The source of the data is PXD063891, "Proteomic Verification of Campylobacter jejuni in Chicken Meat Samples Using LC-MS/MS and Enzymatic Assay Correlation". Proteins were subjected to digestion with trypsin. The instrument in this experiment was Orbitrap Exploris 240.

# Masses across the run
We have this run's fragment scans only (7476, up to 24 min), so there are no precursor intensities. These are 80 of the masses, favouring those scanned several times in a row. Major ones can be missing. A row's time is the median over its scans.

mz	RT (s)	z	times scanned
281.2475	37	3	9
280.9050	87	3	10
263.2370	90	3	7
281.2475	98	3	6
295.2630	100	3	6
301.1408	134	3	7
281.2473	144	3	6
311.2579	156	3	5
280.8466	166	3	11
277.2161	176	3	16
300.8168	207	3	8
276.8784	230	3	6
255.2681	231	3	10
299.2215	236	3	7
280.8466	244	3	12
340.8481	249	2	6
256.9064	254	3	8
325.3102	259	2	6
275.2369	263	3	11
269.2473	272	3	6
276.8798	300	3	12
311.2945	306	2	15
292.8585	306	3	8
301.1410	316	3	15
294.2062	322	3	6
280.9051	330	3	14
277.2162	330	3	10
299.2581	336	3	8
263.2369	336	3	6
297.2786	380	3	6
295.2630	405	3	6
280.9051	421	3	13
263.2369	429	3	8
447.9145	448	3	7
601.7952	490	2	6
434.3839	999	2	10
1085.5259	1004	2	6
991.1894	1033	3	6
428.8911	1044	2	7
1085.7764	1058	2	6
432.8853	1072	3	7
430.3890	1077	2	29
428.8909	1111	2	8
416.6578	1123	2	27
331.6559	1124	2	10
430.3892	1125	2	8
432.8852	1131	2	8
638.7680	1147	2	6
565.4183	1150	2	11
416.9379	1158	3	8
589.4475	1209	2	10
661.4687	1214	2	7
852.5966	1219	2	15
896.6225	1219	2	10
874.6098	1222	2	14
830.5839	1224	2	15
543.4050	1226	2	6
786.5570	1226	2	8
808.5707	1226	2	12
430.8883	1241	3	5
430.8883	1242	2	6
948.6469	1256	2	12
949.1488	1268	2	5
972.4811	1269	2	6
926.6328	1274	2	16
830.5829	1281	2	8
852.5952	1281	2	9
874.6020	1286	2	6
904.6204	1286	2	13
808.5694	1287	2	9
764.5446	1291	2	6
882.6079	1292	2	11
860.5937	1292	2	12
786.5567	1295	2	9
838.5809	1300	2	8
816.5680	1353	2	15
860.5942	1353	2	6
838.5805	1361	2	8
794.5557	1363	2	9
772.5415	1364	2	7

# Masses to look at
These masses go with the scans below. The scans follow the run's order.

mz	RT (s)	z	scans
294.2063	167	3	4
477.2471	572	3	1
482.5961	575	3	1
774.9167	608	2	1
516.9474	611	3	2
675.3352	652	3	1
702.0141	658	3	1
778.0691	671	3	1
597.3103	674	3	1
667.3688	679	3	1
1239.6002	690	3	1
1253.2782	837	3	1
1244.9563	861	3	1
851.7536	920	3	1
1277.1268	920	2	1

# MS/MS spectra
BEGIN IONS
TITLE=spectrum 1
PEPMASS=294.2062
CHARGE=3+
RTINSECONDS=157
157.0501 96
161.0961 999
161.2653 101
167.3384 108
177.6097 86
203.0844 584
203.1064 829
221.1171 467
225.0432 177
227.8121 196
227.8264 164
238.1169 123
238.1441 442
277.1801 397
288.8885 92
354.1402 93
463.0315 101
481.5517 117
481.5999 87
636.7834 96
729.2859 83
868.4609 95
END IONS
ID: no reliable match

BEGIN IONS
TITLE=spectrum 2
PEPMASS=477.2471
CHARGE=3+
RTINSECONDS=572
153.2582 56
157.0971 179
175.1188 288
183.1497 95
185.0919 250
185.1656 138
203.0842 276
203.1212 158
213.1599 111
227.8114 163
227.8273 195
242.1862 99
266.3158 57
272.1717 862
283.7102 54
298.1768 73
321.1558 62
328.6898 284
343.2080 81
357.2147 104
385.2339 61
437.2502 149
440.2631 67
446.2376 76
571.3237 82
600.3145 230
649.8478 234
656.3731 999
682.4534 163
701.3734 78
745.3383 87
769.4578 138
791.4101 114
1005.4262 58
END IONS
ID: MVDRGGLTYVYR (0.90)
Labelled peaks: 175.1188 (y(1)), 203.1212 (a(2)), 321.1558 (y(2)-NH3), 437.2502 (y(3)), 600.3145 (y(4)), 649.8478 (y(11)++)

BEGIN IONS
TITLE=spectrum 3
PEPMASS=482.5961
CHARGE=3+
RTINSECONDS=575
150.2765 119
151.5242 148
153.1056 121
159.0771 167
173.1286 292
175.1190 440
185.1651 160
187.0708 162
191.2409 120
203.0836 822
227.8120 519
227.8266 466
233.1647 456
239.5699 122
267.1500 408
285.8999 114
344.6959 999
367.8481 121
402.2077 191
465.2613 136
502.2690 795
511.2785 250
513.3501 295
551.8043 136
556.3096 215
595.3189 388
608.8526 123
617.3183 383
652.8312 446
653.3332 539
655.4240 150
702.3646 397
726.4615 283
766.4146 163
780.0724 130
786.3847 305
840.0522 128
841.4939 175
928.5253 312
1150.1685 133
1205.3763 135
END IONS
ID: FLADASDAAAPKLR (0.90)
Labelled peaks: 175.1190 (y(1)), 233.1647 (a(2)), 513.3501 (y(4)), 655.4240 (y(6)), 726.4615 (y(7)), 841.4939 (y(8)), 928.5253 (y(9))

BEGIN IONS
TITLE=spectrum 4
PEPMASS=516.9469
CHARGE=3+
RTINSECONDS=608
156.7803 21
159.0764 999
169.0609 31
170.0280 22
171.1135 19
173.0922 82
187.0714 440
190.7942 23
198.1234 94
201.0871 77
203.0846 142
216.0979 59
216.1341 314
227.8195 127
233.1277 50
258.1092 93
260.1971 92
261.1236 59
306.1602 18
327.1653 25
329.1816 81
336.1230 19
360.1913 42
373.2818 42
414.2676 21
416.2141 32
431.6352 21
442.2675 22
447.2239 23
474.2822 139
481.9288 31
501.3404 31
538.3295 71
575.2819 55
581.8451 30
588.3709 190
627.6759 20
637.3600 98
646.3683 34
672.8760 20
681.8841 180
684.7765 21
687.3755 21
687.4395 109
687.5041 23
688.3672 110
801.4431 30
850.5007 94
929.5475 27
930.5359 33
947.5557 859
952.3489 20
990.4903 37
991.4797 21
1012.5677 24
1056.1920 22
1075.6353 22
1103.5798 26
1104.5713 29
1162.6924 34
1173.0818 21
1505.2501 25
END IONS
ID: DAAESKPYVSQLLK (0.99)
Labelled peaks: 159.0764 (a(2)), 169.0609 (b(2)-H2O), 173.0922 (AE-CO internal), 187.0714 (b(2)), 198.1234 (SK-H2O internal), 201.0871 (AE internal), 216.0979 (SQ internal), 216.1341 (SK internal), 233.1277 (PY-CO internal), 258.1092 (b(3)), 260.1971 (y(2)), 261.1236 (PY internal), 329.1816 (SQL internal), 360.1913 (PYV internal), 373.2818 (y(3)), 416.2141 (AESK internal), 442.2675 (SQLL internal), 447.2239 (PYVS internal), 474.2822 (y(8)++), 501.3404 (y(4)), 538.3295 (y(9)++), 575.2819 (PYVSQ internal), 581.8451 (y(10)++), 588.3709 (y(5)), 637.3600 (y(11)-H2O++), 646.3683 (y(11)++), 672.8760 (y(12)-H2O++), 681.8841 (y(12)++), 687.4395 (y(6)), 688.3672 (PYVSQL internal), 850.5007 (y(7)), 929.5475 (y(8)-H2O), 930.5359 (y(8)-NH3), 947.5557 (y(8)), 1162.6924 (y(10))

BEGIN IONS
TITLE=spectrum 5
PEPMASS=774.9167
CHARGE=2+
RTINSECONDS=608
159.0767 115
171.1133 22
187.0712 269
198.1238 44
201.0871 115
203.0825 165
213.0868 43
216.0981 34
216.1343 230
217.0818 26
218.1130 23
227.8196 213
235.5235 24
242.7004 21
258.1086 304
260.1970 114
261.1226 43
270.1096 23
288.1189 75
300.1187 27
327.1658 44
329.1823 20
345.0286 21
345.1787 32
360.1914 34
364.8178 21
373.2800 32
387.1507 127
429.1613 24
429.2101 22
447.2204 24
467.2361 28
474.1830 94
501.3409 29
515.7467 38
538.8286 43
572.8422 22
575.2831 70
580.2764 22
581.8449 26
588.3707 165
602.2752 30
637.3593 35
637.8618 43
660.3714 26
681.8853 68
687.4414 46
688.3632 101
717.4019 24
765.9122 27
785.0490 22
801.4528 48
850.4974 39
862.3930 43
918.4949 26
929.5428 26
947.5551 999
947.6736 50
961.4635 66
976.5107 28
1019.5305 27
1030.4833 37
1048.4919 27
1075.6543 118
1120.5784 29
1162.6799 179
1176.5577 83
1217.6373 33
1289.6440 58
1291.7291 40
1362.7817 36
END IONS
Same neutral mass as scan 4, in a different charge state and at about the same time. The peaks in common include that scan's y(4), y(5), y(6), y(7), y(8), y(10), y(10)++ and y(12)++.
ID: DAAESKPYVSQLLK (0.99)
Labelled peaks: 159.0767 (a(2)), 187.0712 (b(2)), 198.1238 (SK-H2O internal), 201.0871 (AE internal), 216.0981 (SQ internal), 216.1343 (SK internal), 217.0818 (ES internal), 258.1086 (b(3)), 260.1970 (y(2)), 261.1226 (PY internal), 270.1096 (AES-H2O internal), 288.1189 (AES internal), 327.1658 (ESK-H2O internal), 329.1823 (SQL internal), 345.1787 (ESK internal), 360.1914 (PYV internal), 373.2800 (y(3)), 387.1507 (b(4)), 447.2204 (PYVS internal), 474.1830 (b(5)), 501.3409 (y(4)), 515.7467 (b(10)-H2O++), 572.8422 (y(10)-H2O++), 575.2831 (PYVSQ internal), 581.8449 (y(10)++), 588.3707 (y(5)), 602.2752 (b(6)), 637.3593 (y(11)-H2O++), 637.8618 (y(11)-NH3++), 681.8853 (y(12)++), 687.4414 (y(6)), 688.3632 (PYVSQL internal), 717.4019 (y(13)++), 765.9122 (precursor-H2O++), 850.4974 (y(7)), 862.3930 (b(8)), 929.5428 (y(8)-H2O), 947.5551 (y(8)), 961.4635 (b(9)), 1030.4833 (b(10)-H2O), 1048.4919 (b(10)), 1075.6543 (y(9)), 1162.6799 (y(10)), 1176.5577 (b(11)), 1289.6440 (b(12)), 1291.7291 (y(11))

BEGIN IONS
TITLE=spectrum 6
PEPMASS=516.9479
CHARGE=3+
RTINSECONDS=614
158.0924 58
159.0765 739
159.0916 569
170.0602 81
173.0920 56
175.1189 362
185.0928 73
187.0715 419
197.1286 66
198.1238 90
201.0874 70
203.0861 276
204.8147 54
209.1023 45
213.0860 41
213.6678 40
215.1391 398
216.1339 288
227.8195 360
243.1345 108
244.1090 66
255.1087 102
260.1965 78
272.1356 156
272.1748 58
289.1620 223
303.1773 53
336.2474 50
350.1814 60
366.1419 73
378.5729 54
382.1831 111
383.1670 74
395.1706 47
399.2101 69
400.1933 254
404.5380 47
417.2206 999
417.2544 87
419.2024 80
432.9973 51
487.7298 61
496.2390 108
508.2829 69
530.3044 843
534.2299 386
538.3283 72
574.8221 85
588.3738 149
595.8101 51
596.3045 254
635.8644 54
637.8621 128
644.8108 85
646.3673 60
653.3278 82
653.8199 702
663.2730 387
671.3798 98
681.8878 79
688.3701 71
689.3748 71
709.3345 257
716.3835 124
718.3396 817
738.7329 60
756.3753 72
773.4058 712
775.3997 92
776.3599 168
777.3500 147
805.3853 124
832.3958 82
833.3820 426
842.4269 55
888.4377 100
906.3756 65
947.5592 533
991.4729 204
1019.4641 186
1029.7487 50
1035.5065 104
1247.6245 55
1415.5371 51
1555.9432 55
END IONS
Same precursor as scan 4 and at about the same time. Recurring here: that scan's b(2), y(2), y(5), y(8), y(9)++, y(11)++ and y(12)++.
ID: DAAESKPYVSQLLK (0.90)
Labelled peaks: 159.0765 (a(2)), 187.0715 (b(2)), 260.1965 (y(2)), 538.3283 (y(9)++), 588.3738 (y(5)), 637.8621 (y(11)-NH3++), 646.3673 (y(11)++), 681.8878 (y(12)++), 947.5592 (y(8))

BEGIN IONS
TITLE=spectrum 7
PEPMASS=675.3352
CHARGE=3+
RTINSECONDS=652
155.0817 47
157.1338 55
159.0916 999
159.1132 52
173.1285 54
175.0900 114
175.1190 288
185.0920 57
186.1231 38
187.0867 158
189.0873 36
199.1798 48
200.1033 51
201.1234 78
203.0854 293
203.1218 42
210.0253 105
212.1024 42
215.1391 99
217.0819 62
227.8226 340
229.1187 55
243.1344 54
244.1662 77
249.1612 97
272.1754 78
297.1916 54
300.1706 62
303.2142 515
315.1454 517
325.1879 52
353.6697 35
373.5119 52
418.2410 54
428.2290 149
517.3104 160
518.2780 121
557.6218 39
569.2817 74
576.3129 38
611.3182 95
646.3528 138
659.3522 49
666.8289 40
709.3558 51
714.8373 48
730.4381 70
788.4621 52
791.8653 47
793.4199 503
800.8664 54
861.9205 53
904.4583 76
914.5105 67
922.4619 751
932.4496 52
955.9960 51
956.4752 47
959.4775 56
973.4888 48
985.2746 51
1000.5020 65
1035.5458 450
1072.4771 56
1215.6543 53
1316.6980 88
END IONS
ID: AMVENYTDEQIWQLKR (0.90)
Labelled peaks: 159.0916 (immonium W), 175.0900 (a(2)), 175.1190 (y(1)), 203.0854 (b(2)), 303.2142 (y(2)), 428.2290 (QIW internal), 730.4381 (y(5)), 861.9205 (y(13)++), 1215.6543 (y(9)), 1316.6980 (y(10))

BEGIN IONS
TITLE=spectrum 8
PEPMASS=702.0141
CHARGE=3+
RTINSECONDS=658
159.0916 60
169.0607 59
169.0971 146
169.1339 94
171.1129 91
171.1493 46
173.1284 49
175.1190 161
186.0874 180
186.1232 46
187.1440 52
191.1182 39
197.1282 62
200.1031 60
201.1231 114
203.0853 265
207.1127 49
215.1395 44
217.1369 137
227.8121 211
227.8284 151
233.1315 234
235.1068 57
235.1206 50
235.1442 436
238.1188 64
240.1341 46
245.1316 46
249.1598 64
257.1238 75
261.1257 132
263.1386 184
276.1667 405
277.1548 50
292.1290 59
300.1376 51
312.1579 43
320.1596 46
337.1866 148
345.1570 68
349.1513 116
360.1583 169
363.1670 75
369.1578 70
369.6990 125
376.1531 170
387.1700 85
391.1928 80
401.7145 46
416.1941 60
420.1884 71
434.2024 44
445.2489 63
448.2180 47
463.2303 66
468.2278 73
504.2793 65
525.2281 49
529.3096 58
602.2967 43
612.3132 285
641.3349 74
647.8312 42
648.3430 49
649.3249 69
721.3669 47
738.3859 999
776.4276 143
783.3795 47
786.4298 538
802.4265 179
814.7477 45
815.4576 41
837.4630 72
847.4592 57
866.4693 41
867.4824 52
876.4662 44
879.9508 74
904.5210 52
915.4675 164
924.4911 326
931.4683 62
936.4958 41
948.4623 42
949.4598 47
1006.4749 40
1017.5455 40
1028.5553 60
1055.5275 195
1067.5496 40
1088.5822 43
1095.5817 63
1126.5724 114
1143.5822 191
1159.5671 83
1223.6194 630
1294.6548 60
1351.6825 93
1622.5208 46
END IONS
ID: VYGQASFGAPAMSVPHLDTR (0.99)
Labelled peaks: 169.0971 (AP internal), 169.1339 (VP-CO internal), 175.1190 (y(1)), 186.0874 (GQ internal), 197.1282 (VP internal), 200.1031 (QA internal), 203.0853 (AM internal), 207.1127 (SF-CO internal), 235.1068 (SF internal), 235.1206 (PH internal), 235.1442 (a(2)), 240.1341 (APA internal), 245.1316 (b(2)-H2O), 257.1238 (GQA internal), 263.1386 (b(2)), 276.1667 (y(2)), 292.1290 (SFG internal), 300.1376 (PAM internal), 320.1596 (b(3)), 349.1513 (YGQ internal), 363.1670 (ASFG internal), 369.6990 (y(6)++), 387.1700 (PAMS internal), 391.1928 (y(3)), 420.1884 (YGQA internal), 434.2024 (QASF internal), 448.2180 (b(4)), 463.2303 (PHLD internal), 504.2793 (y(4)), 612.3132 (y(11)++), 641.3349 (y(5)), 647.8312 (y(12)++), 721.3669 (y(6)-NH3), 738.3859 (y(6)), 837.4630 (y(7)), 924.4911 (y(8)), 1055.5275 (y(9)), 1126.5724 (y(10)), 1223.6194 (y(11)), 1294.6548 (y(12)), 1351.6825 (y(13))

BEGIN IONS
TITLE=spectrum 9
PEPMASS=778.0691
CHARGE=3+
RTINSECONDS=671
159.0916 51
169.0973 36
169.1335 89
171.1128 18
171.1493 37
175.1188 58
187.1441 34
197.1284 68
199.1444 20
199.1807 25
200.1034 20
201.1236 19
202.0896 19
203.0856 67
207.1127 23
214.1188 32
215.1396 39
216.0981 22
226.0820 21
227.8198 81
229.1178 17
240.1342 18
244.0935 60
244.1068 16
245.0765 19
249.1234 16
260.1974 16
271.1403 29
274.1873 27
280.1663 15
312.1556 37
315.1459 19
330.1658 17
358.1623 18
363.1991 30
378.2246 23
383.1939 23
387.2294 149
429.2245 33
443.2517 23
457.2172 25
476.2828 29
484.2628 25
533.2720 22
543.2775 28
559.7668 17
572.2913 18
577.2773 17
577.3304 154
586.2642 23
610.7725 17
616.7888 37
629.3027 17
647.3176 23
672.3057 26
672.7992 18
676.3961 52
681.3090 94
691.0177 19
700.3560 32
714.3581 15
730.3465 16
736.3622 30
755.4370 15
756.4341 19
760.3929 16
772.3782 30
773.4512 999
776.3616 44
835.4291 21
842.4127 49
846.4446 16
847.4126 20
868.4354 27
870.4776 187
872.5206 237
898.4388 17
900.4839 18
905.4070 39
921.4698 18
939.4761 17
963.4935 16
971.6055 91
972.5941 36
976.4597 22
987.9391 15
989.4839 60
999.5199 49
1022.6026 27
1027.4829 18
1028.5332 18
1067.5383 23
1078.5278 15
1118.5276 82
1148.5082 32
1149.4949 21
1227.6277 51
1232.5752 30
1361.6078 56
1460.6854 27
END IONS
ID: AAAGWEKGAFENEVVPVTISTR (0.99)
Labelled peaks: 159.0916 (immonium W), 169.1335 (VP-CO internal), 171.1493 (VV-CO internal), 175.1188 (y(1)), 187.1441 (TI-CO internal), 197.1284 (VP internal), 199.1444 (VV internal), 200.1034 (AAG internal), 201.1236 (VT internal), 214.1188 (b(3)), 215.1396 (TI internal), 216.0981 (EN-CO internal), 226.0820 (EN-H2O internal), 229.1178 (EV internal), 244.0935 (EN internal), 244.1068 (GW internal), 271.1403 (b(4)), 280.1663 (y(5)-H2O++), 315.1459 (AGW internal), 363.1991 (y(3)), 378.2246 (y(7)-H2O++), 387.2294 (y(7)++), 429.2245 (a(5)), 457.2172 (b(5)), 476.2828 (y(4)), 559.7668 (b(11)++), 577.3304 (y(5)), 586.2642 (b(6)), 616.7888 (b(12)++), 672.3057 (b(13)-H2O++), 672.7992 (b(13)-NH3++), 676.3961 (y(6)), 681.3090 (b(13)++), 714.3581 (b(7)), 755.4370 (y(7)-H2O), 773.4512 (y(7)), 842.4127 (b(9)), 872.5206 (y(8)), 989.4839 (b(10)), 1118.5276 (b(11)), 1232.5752 (b(12)), 1361.6078 (b(13)), 1460.6854 (b(14))

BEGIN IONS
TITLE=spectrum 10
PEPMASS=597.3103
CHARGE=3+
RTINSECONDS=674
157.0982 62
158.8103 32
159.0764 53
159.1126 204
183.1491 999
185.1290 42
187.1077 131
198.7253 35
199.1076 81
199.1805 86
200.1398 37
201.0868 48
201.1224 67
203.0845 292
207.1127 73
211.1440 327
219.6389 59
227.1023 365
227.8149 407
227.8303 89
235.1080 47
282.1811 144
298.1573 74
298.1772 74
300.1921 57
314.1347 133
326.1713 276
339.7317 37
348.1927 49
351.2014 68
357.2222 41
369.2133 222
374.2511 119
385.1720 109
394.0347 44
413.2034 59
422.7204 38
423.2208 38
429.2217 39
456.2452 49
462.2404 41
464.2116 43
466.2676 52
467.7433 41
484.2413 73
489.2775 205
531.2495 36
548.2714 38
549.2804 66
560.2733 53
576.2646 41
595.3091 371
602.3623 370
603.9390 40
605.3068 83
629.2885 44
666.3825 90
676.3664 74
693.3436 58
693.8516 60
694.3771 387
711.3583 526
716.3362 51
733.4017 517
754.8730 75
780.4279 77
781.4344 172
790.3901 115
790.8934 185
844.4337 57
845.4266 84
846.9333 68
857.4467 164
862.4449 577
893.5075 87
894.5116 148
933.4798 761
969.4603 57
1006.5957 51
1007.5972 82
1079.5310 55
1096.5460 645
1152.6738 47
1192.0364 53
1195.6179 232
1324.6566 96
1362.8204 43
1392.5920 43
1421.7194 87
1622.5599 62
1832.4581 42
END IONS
ID: PIASPEVYAEMIDRAK (0.99)
Labelled peaks: 159.0764 (AS internal), 183.1491 (a(2)), 185.1290 (IA internal), 199.1076 (PE-CO internal), 200.1398 (y(2)-H2O), 201.0868 (AE internal), 201.1224 (y(2)-NH3), 207.1127 (YA-CO internal), 211.1440 (b(2)), 227.1023 (PE internal), 235.1080 (YA internal), 282.1811 (b(3)), 314.1347 (SPE internal), 326.1713 (PEV internal), 351.2014 (b(4)-H2O), 357.2222 (y(3)-NH3), 369.2133 (b(4)), 374.2511 (y(3)), 385.1720 (ASPE internal), 413.2034 (SPEV internal), 422.7204 (y(7)-H2O++), 423.2208 (y(7)-H2O++ isotope), 466.2676 (b(5)), 489.2775 (y(4)), 560.2733 (PEVYA internal), 595.3091 (b(6)), 602.3623 (y(5)), 666.3825 (a(7)), 676.3664 (b(7)-H2O), 694.3771 (b(7)), 711.3583 (y(12)++), 733.4017 (y(6)), 754.8730 (y(13)++), 790.3901 (y(14)++), 790.8934 (y(14)++ isotope), 844.4337 (y(7)-H2O), 845.4266 (y(7)-NH3), 846.9333 (y(15)++), 857.4467 (b(8)), 862.4449 (y(7)), 933.4798 (y(8)), 1096.5460 (y(9)), 1195.6179 (y(10)), 1324.6566 (y(11)), 1421.7194 (y(12))

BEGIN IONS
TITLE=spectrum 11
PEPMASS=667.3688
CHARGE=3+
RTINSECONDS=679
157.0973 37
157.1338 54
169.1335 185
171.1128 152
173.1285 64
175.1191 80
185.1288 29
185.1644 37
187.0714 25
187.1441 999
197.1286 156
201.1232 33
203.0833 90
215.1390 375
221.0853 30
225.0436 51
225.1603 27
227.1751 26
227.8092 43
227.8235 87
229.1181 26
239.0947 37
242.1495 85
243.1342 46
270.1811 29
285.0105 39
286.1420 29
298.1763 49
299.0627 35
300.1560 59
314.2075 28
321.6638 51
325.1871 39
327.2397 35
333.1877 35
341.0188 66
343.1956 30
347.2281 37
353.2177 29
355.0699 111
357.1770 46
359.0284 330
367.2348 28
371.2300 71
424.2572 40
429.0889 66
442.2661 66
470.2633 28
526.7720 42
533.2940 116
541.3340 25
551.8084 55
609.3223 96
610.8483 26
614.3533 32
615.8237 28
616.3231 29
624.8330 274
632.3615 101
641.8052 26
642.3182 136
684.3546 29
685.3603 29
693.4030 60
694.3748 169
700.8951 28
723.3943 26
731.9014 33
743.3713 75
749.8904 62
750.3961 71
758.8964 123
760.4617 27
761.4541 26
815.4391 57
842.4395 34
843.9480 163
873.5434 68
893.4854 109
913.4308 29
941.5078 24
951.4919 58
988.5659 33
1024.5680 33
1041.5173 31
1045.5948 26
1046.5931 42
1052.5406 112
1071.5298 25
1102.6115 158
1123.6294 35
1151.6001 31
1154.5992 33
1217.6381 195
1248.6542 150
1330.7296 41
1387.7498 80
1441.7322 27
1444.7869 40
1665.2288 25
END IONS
ID: TIVGLEGLDGGDLKVGETVK (0.99)
Labelled peaks: 157.0973 (VG internal), 171.1128 (GL internal), 173.1285 (TV-CO internal), 187.0714 (EG internal), 187.1441 (a(2)), 197.1286 (b(2)-H2O), 201.1232 (TV internal), 215.1390 (b(2)), 229.1181 (LD internal), 243.1342 (LE internal), 270.1811 (IVG internal), 286.1420 (GLD internal), 300.1560 (GLE internal), 314.2075 (b(3)), 347.2281 (y(3)), 353.2177 (b(4)-H2O), 357.1770 (GLEG internal), 371.2300 (b(4)), 533.2940 (y(5)), 551.8084 (y(11)++), 609.3223 (y(12)++), 614.3533 (y(6)-H2O), 632.3615 (y(6)), 694.3748 (y(14)++), 749.8904 (y(15)-H2O++), 750.3961 (y(15)-H2O++ isotope), 758.8964 (y(15)++), 760.4617 (y(7)), 815.4391 (y(16)++), 843.9480 (y(17)++), 873.5434 (y(8)), 893.4854 (y(18)++), 941.5078 (y(19)-NH3++), 988.5659 (y(9)), 1045.5948 (y(10)), 1102.6115 (y(11)), 1217.6381 (y(12)), 1330.7296 (y(13)), 1387.7498 (y(14))

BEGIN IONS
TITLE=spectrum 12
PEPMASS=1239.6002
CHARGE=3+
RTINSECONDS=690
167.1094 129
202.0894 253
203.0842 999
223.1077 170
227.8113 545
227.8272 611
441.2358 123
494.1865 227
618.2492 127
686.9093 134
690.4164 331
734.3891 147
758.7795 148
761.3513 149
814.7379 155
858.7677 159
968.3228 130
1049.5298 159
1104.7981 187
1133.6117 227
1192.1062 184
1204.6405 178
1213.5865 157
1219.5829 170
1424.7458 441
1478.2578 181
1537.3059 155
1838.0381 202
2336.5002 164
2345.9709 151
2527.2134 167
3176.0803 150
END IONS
ID: SYGGEAAQGTDGVVQTVTDTNGAIGYADASAVGSLKSAK (0.60)
Labelled peaks: 223.1077 (a(2)), 494.1865 (b(5)), 618.2492 (b(7)-H2O), 690.4164 (y(7)), 1133.6117 (y(12)), 1204.6405 (y(13)), 1424.7458 (y(15))

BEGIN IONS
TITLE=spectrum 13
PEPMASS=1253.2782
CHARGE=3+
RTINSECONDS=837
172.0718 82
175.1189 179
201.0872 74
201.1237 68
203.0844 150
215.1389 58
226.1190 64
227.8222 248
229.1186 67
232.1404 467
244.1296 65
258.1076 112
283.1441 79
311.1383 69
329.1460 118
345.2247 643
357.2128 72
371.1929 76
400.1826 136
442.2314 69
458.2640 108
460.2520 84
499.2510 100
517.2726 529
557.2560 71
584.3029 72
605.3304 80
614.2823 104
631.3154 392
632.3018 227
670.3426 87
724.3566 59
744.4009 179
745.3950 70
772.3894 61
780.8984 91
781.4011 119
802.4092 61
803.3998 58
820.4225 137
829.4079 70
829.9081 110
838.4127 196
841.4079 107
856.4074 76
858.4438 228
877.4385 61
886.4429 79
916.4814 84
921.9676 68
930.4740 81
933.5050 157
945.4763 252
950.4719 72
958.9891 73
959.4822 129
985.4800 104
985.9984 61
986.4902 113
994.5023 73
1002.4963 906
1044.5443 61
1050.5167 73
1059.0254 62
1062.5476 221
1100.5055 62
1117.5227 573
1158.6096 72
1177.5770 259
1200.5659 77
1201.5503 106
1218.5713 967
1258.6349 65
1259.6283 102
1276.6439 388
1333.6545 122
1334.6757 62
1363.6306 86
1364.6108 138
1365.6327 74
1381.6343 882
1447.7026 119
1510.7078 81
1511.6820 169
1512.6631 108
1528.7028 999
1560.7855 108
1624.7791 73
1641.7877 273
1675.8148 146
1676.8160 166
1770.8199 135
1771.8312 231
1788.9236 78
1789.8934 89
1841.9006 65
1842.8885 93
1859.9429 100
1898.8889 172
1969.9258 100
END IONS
ID: EAQFETKKALDEWVNEFIRPEIADAHEQEER (0.30)
Labelled peaks: 175.1189 (y(1)), 201.0872 (b(2)), 311.1383 (b(3)-H2O), 329.1460 (b(3)), 517.2726 (b(9)++), 631.3154 (b(11)++), 829.4079 (b(14)-H2O++), 829.9081 (b(14)-NH3++), 838.4127 (b(14)++), 886.4429 (b(15)-H2O++), 945.4763 (b(8)-NH3), 1641.7877 (y(27)++), 1675.8148 (b(14)), 1676.8160 (b(14) isotope), 1770.8199 (y(29)-NH3++), 1771.8312 (b(15)-H2O), 1789.8934 (b(15))

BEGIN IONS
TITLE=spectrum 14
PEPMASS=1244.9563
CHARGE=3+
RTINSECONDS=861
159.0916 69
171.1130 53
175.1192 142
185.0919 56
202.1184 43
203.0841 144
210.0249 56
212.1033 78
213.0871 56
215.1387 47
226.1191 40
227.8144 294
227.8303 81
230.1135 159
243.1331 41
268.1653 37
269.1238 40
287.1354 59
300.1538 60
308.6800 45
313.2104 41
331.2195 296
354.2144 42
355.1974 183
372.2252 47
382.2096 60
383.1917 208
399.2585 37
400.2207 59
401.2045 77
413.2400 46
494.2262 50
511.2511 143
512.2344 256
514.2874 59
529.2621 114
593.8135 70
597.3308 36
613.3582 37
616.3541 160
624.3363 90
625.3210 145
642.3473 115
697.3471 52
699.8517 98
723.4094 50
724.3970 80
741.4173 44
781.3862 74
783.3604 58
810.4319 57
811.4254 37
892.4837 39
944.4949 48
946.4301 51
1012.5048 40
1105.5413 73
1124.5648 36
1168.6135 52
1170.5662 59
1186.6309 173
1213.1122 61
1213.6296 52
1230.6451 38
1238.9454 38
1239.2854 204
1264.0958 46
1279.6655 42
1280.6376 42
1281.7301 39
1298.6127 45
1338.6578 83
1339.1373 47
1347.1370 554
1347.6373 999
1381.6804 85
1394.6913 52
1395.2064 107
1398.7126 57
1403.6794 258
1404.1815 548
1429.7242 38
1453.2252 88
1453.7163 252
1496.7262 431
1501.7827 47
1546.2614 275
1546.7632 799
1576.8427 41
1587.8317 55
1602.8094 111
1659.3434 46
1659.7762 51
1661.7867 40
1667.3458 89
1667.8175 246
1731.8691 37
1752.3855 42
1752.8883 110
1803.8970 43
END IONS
ID: QTGLEIVSVLPAGEEWLYWYPDLEVGGDVADRR (0.99)
Labelled peaks: 159.0916 (immonium W), 171.1130 (GL internal), 175.1192 (y(1)), 202.1184 (a(2)), 212.1033 (b(2)-H2O), 213.0871 (b(2)-NH3), 215.1387 (LE-CO internal), 226.1191 (PAG internal), 230.1135 (b(2)), 243.1331 (LE internal), 269.1238 (b(3)-H2O), 287.1354 (b(3)), 300.1538 (GLE internal), 308.6800 (y(5)++), 313.2104 (y(2)-H2O), 331.2195 (y(2)), 372.2252 (a(4)), 382.2096 (b(4)-H2O), 383.1917 (b(4)-NH3), 399.2585 (IVSV internal), 400.2207 (b(4)), 401.2045 (TGLE internal), 413.2400 (GLEI internal), 511.2511 (b(5)-H2O), 512.2344 (b(5)-NH3), 529.2621 (b(5)), 593.8135 (y(11)++), 616.3541 (y(5)), 624.3363 (b(6)-H2O), 625.3210 (b(6)-NH3), 642.3473 (b(6)), 699.8517 (y(13)++), 723.4094 (b(7)-H2O), 724.3970 (b(7)-NH3), 741.4173 (b(7)), 781.3862 (y(14)++), 810.4319 (b(8)-H2O), 811.4254 (b(8)-NH3), 944.4949 (y(9)), 1012.5048 (y(17)++), 1105.5413 (y(18)++), 1168.6135 (y(11)-H2O), 1186.6309 (y(11)), 1238.9454 (precursor-H2O+++), 1239.2854 (precursor-NH3+++), 1298.6127 (y(22)++), 1347.1370 (y(23)++), 1347.6373 (y(23)++ isotope), 1381.6804 (y(13)-NH3), 1394.6913 (y(24)-H2O++), 1398.7126 (y(13)), 1403.6794 (y(24)++), 1404.1815 (y(24)++ isotope), 1453.2252 (y(25)++), 1453.7163 (y(25)++ isotope), 1496.7262 (y(26)++), 1546.2614 (y(27)++), 1546.7632 (y(27)++ isotope), 1602.8094 (y(28)++), 1667.3458 (y(29)++), 1752.3855 (y(31)++), 1752.8883 (y(31)++ isotope)

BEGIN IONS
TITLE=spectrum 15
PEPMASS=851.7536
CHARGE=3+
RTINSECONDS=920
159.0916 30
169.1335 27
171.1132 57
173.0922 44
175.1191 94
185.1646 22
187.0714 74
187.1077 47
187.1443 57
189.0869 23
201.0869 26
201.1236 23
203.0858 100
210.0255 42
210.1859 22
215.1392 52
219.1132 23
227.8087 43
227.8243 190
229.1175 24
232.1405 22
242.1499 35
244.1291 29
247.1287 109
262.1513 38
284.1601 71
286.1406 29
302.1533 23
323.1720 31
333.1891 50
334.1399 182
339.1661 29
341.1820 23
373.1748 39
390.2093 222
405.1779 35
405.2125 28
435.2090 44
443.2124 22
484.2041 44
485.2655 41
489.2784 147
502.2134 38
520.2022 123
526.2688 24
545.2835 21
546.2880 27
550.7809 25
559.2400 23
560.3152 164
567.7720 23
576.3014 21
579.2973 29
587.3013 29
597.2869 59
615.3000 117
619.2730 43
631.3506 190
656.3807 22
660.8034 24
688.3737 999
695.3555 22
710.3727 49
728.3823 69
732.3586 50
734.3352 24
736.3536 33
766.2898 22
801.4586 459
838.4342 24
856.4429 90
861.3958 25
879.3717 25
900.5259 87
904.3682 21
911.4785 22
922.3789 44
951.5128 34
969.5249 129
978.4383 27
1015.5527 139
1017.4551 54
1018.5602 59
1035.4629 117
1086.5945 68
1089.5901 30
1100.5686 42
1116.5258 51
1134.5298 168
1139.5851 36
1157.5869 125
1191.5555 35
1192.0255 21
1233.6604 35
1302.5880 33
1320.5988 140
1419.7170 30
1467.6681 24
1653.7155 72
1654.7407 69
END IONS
ID: GVGSEESFELVGEFADVLGAAVGASR (0.99)
Labelled peaks: 171.1132 (LG internal), 175.1191 (y(1)), 187.0714 (GE internal), 219.1132 (FA internal), 242.1499 (LGA internal), 244.1291 (VGS internal), 262.1513 (y(2)), 286.1406 (VGE internal), 333.1891 (y(3)), 334.1399 (GEF internal), 373.1748 (VGSE internal), 390.2093 (y(4)), 405.1779 (GEFA internal), 489.2784 (y(5)), 559.2400 (b(6)), 560.3152 (y(6)), 631.3506 (y(7)), 688.3737 (y(8)), 801.4586 (y(9)), 900.5259 (y(10)), 904.3682 (b(9)-H2O), 922.3789 (b(9)), 1015.5527 (y(11)), 1017.4551 (b(10)-H2O), 1035.4629 (b(10)), 1086.5945 (y(12)), 1116.5258 (b(11)-H2O), 1134.5298 (b(11)), 1191.5555 (b(12)), 1233.6604 (y(13)), 1302.5880 (b(13)-H2O), 1320.5988 (b(13)), 1419.7170 (y(15)), 1467.6681 (b(14)), 1653.7155 (b(16))

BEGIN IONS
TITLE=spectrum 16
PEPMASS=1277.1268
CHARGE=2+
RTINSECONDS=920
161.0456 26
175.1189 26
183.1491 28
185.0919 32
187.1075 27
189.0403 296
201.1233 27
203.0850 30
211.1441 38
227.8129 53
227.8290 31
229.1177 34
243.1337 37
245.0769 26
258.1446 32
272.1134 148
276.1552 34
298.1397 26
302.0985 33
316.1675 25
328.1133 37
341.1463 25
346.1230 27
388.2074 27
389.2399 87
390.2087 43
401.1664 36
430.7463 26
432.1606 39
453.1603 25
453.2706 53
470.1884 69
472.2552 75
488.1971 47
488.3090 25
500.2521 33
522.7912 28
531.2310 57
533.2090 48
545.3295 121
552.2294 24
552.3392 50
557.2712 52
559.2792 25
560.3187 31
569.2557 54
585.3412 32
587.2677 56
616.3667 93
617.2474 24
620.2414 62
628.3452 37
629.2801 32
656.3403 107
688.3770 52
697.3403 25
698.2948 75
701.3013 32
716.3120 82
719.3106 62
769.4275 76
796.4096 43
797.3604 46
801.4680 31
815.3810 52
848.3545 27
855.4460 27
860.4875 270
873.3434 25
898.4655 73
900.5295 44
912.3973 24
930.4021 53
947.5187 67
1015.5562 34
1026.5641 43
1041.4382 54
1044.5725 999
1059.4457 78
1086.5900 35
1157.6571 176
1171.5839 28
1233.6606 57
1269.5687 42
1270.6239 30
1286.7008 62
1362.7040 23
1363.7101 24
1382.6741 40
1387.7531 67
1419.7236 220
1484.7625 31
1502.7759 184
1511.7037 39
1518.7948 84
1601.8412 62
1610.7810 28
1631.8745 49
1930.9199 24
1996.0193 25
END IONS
The same neutral mass as scan 15, at another charge and at about the same time. The peaks in common include scan 15's y(6), y(8), y(9), y(10), y(11), y(12), y(13) and y(15).
ID: GVGSEESFELVGEFADVLGAAVGASR (0.90)
Labelled peaks: 175.1189 (y(1)), 316.1675 (y(3)-NH3), 390.2087 (y(4)), 472.2552 (y(5)-NH3), 560.3187 (y(6)), 688.3770 (y(8)), 801.4680 (y(9)), 900.5295 (y(10)), 1015.5562 (y(11)), 1086.5900 (y(12)), 1233.6606 (y(13)), 1362.7040 (y(14)), 1363.7101 (y(14) isotope), 1419.7236 (y(15)), 1518.7948 (y(16)), 1631.8745 (y(17))

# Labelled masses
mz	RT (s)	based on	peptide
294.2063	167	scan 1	unassigned
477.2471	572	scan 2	MVDRGGLTYVYR
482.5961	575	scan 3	FLADASDAAAPKLR
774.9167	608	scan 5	DAAESKPYVSQLLK
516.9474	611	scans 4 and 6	DAAESKPYVSQLLK
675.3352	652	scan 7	AMVENYTDEQIWQLKR
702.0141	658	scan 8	VYGQASFGAPAMSVPHLDTR
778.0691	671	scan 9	AAAGWEKGAFENEVVPVTISTR
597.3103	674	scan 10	PIASPEVYAEMIDRAK
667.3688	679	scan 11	TIVGLEGLDGGDLKVGETVK
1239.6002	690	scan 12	SYGGEAAQGTDGVVQTVTDTNGAIGYADASAVGSLKSAK (uncertain)
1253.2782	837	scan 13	EAQFETKKALDEWVNEFIRPEIADAHEQEER (only a guess)
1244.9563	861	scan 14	QTGLEIVSVLPAGEEWLYWYPDLEVGGDVADRR
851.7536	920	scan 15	GVGSEESFELVGEFADVLGAAVGASR
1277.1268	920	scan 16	GVGSEESFELVGEFADVLGAAVGASR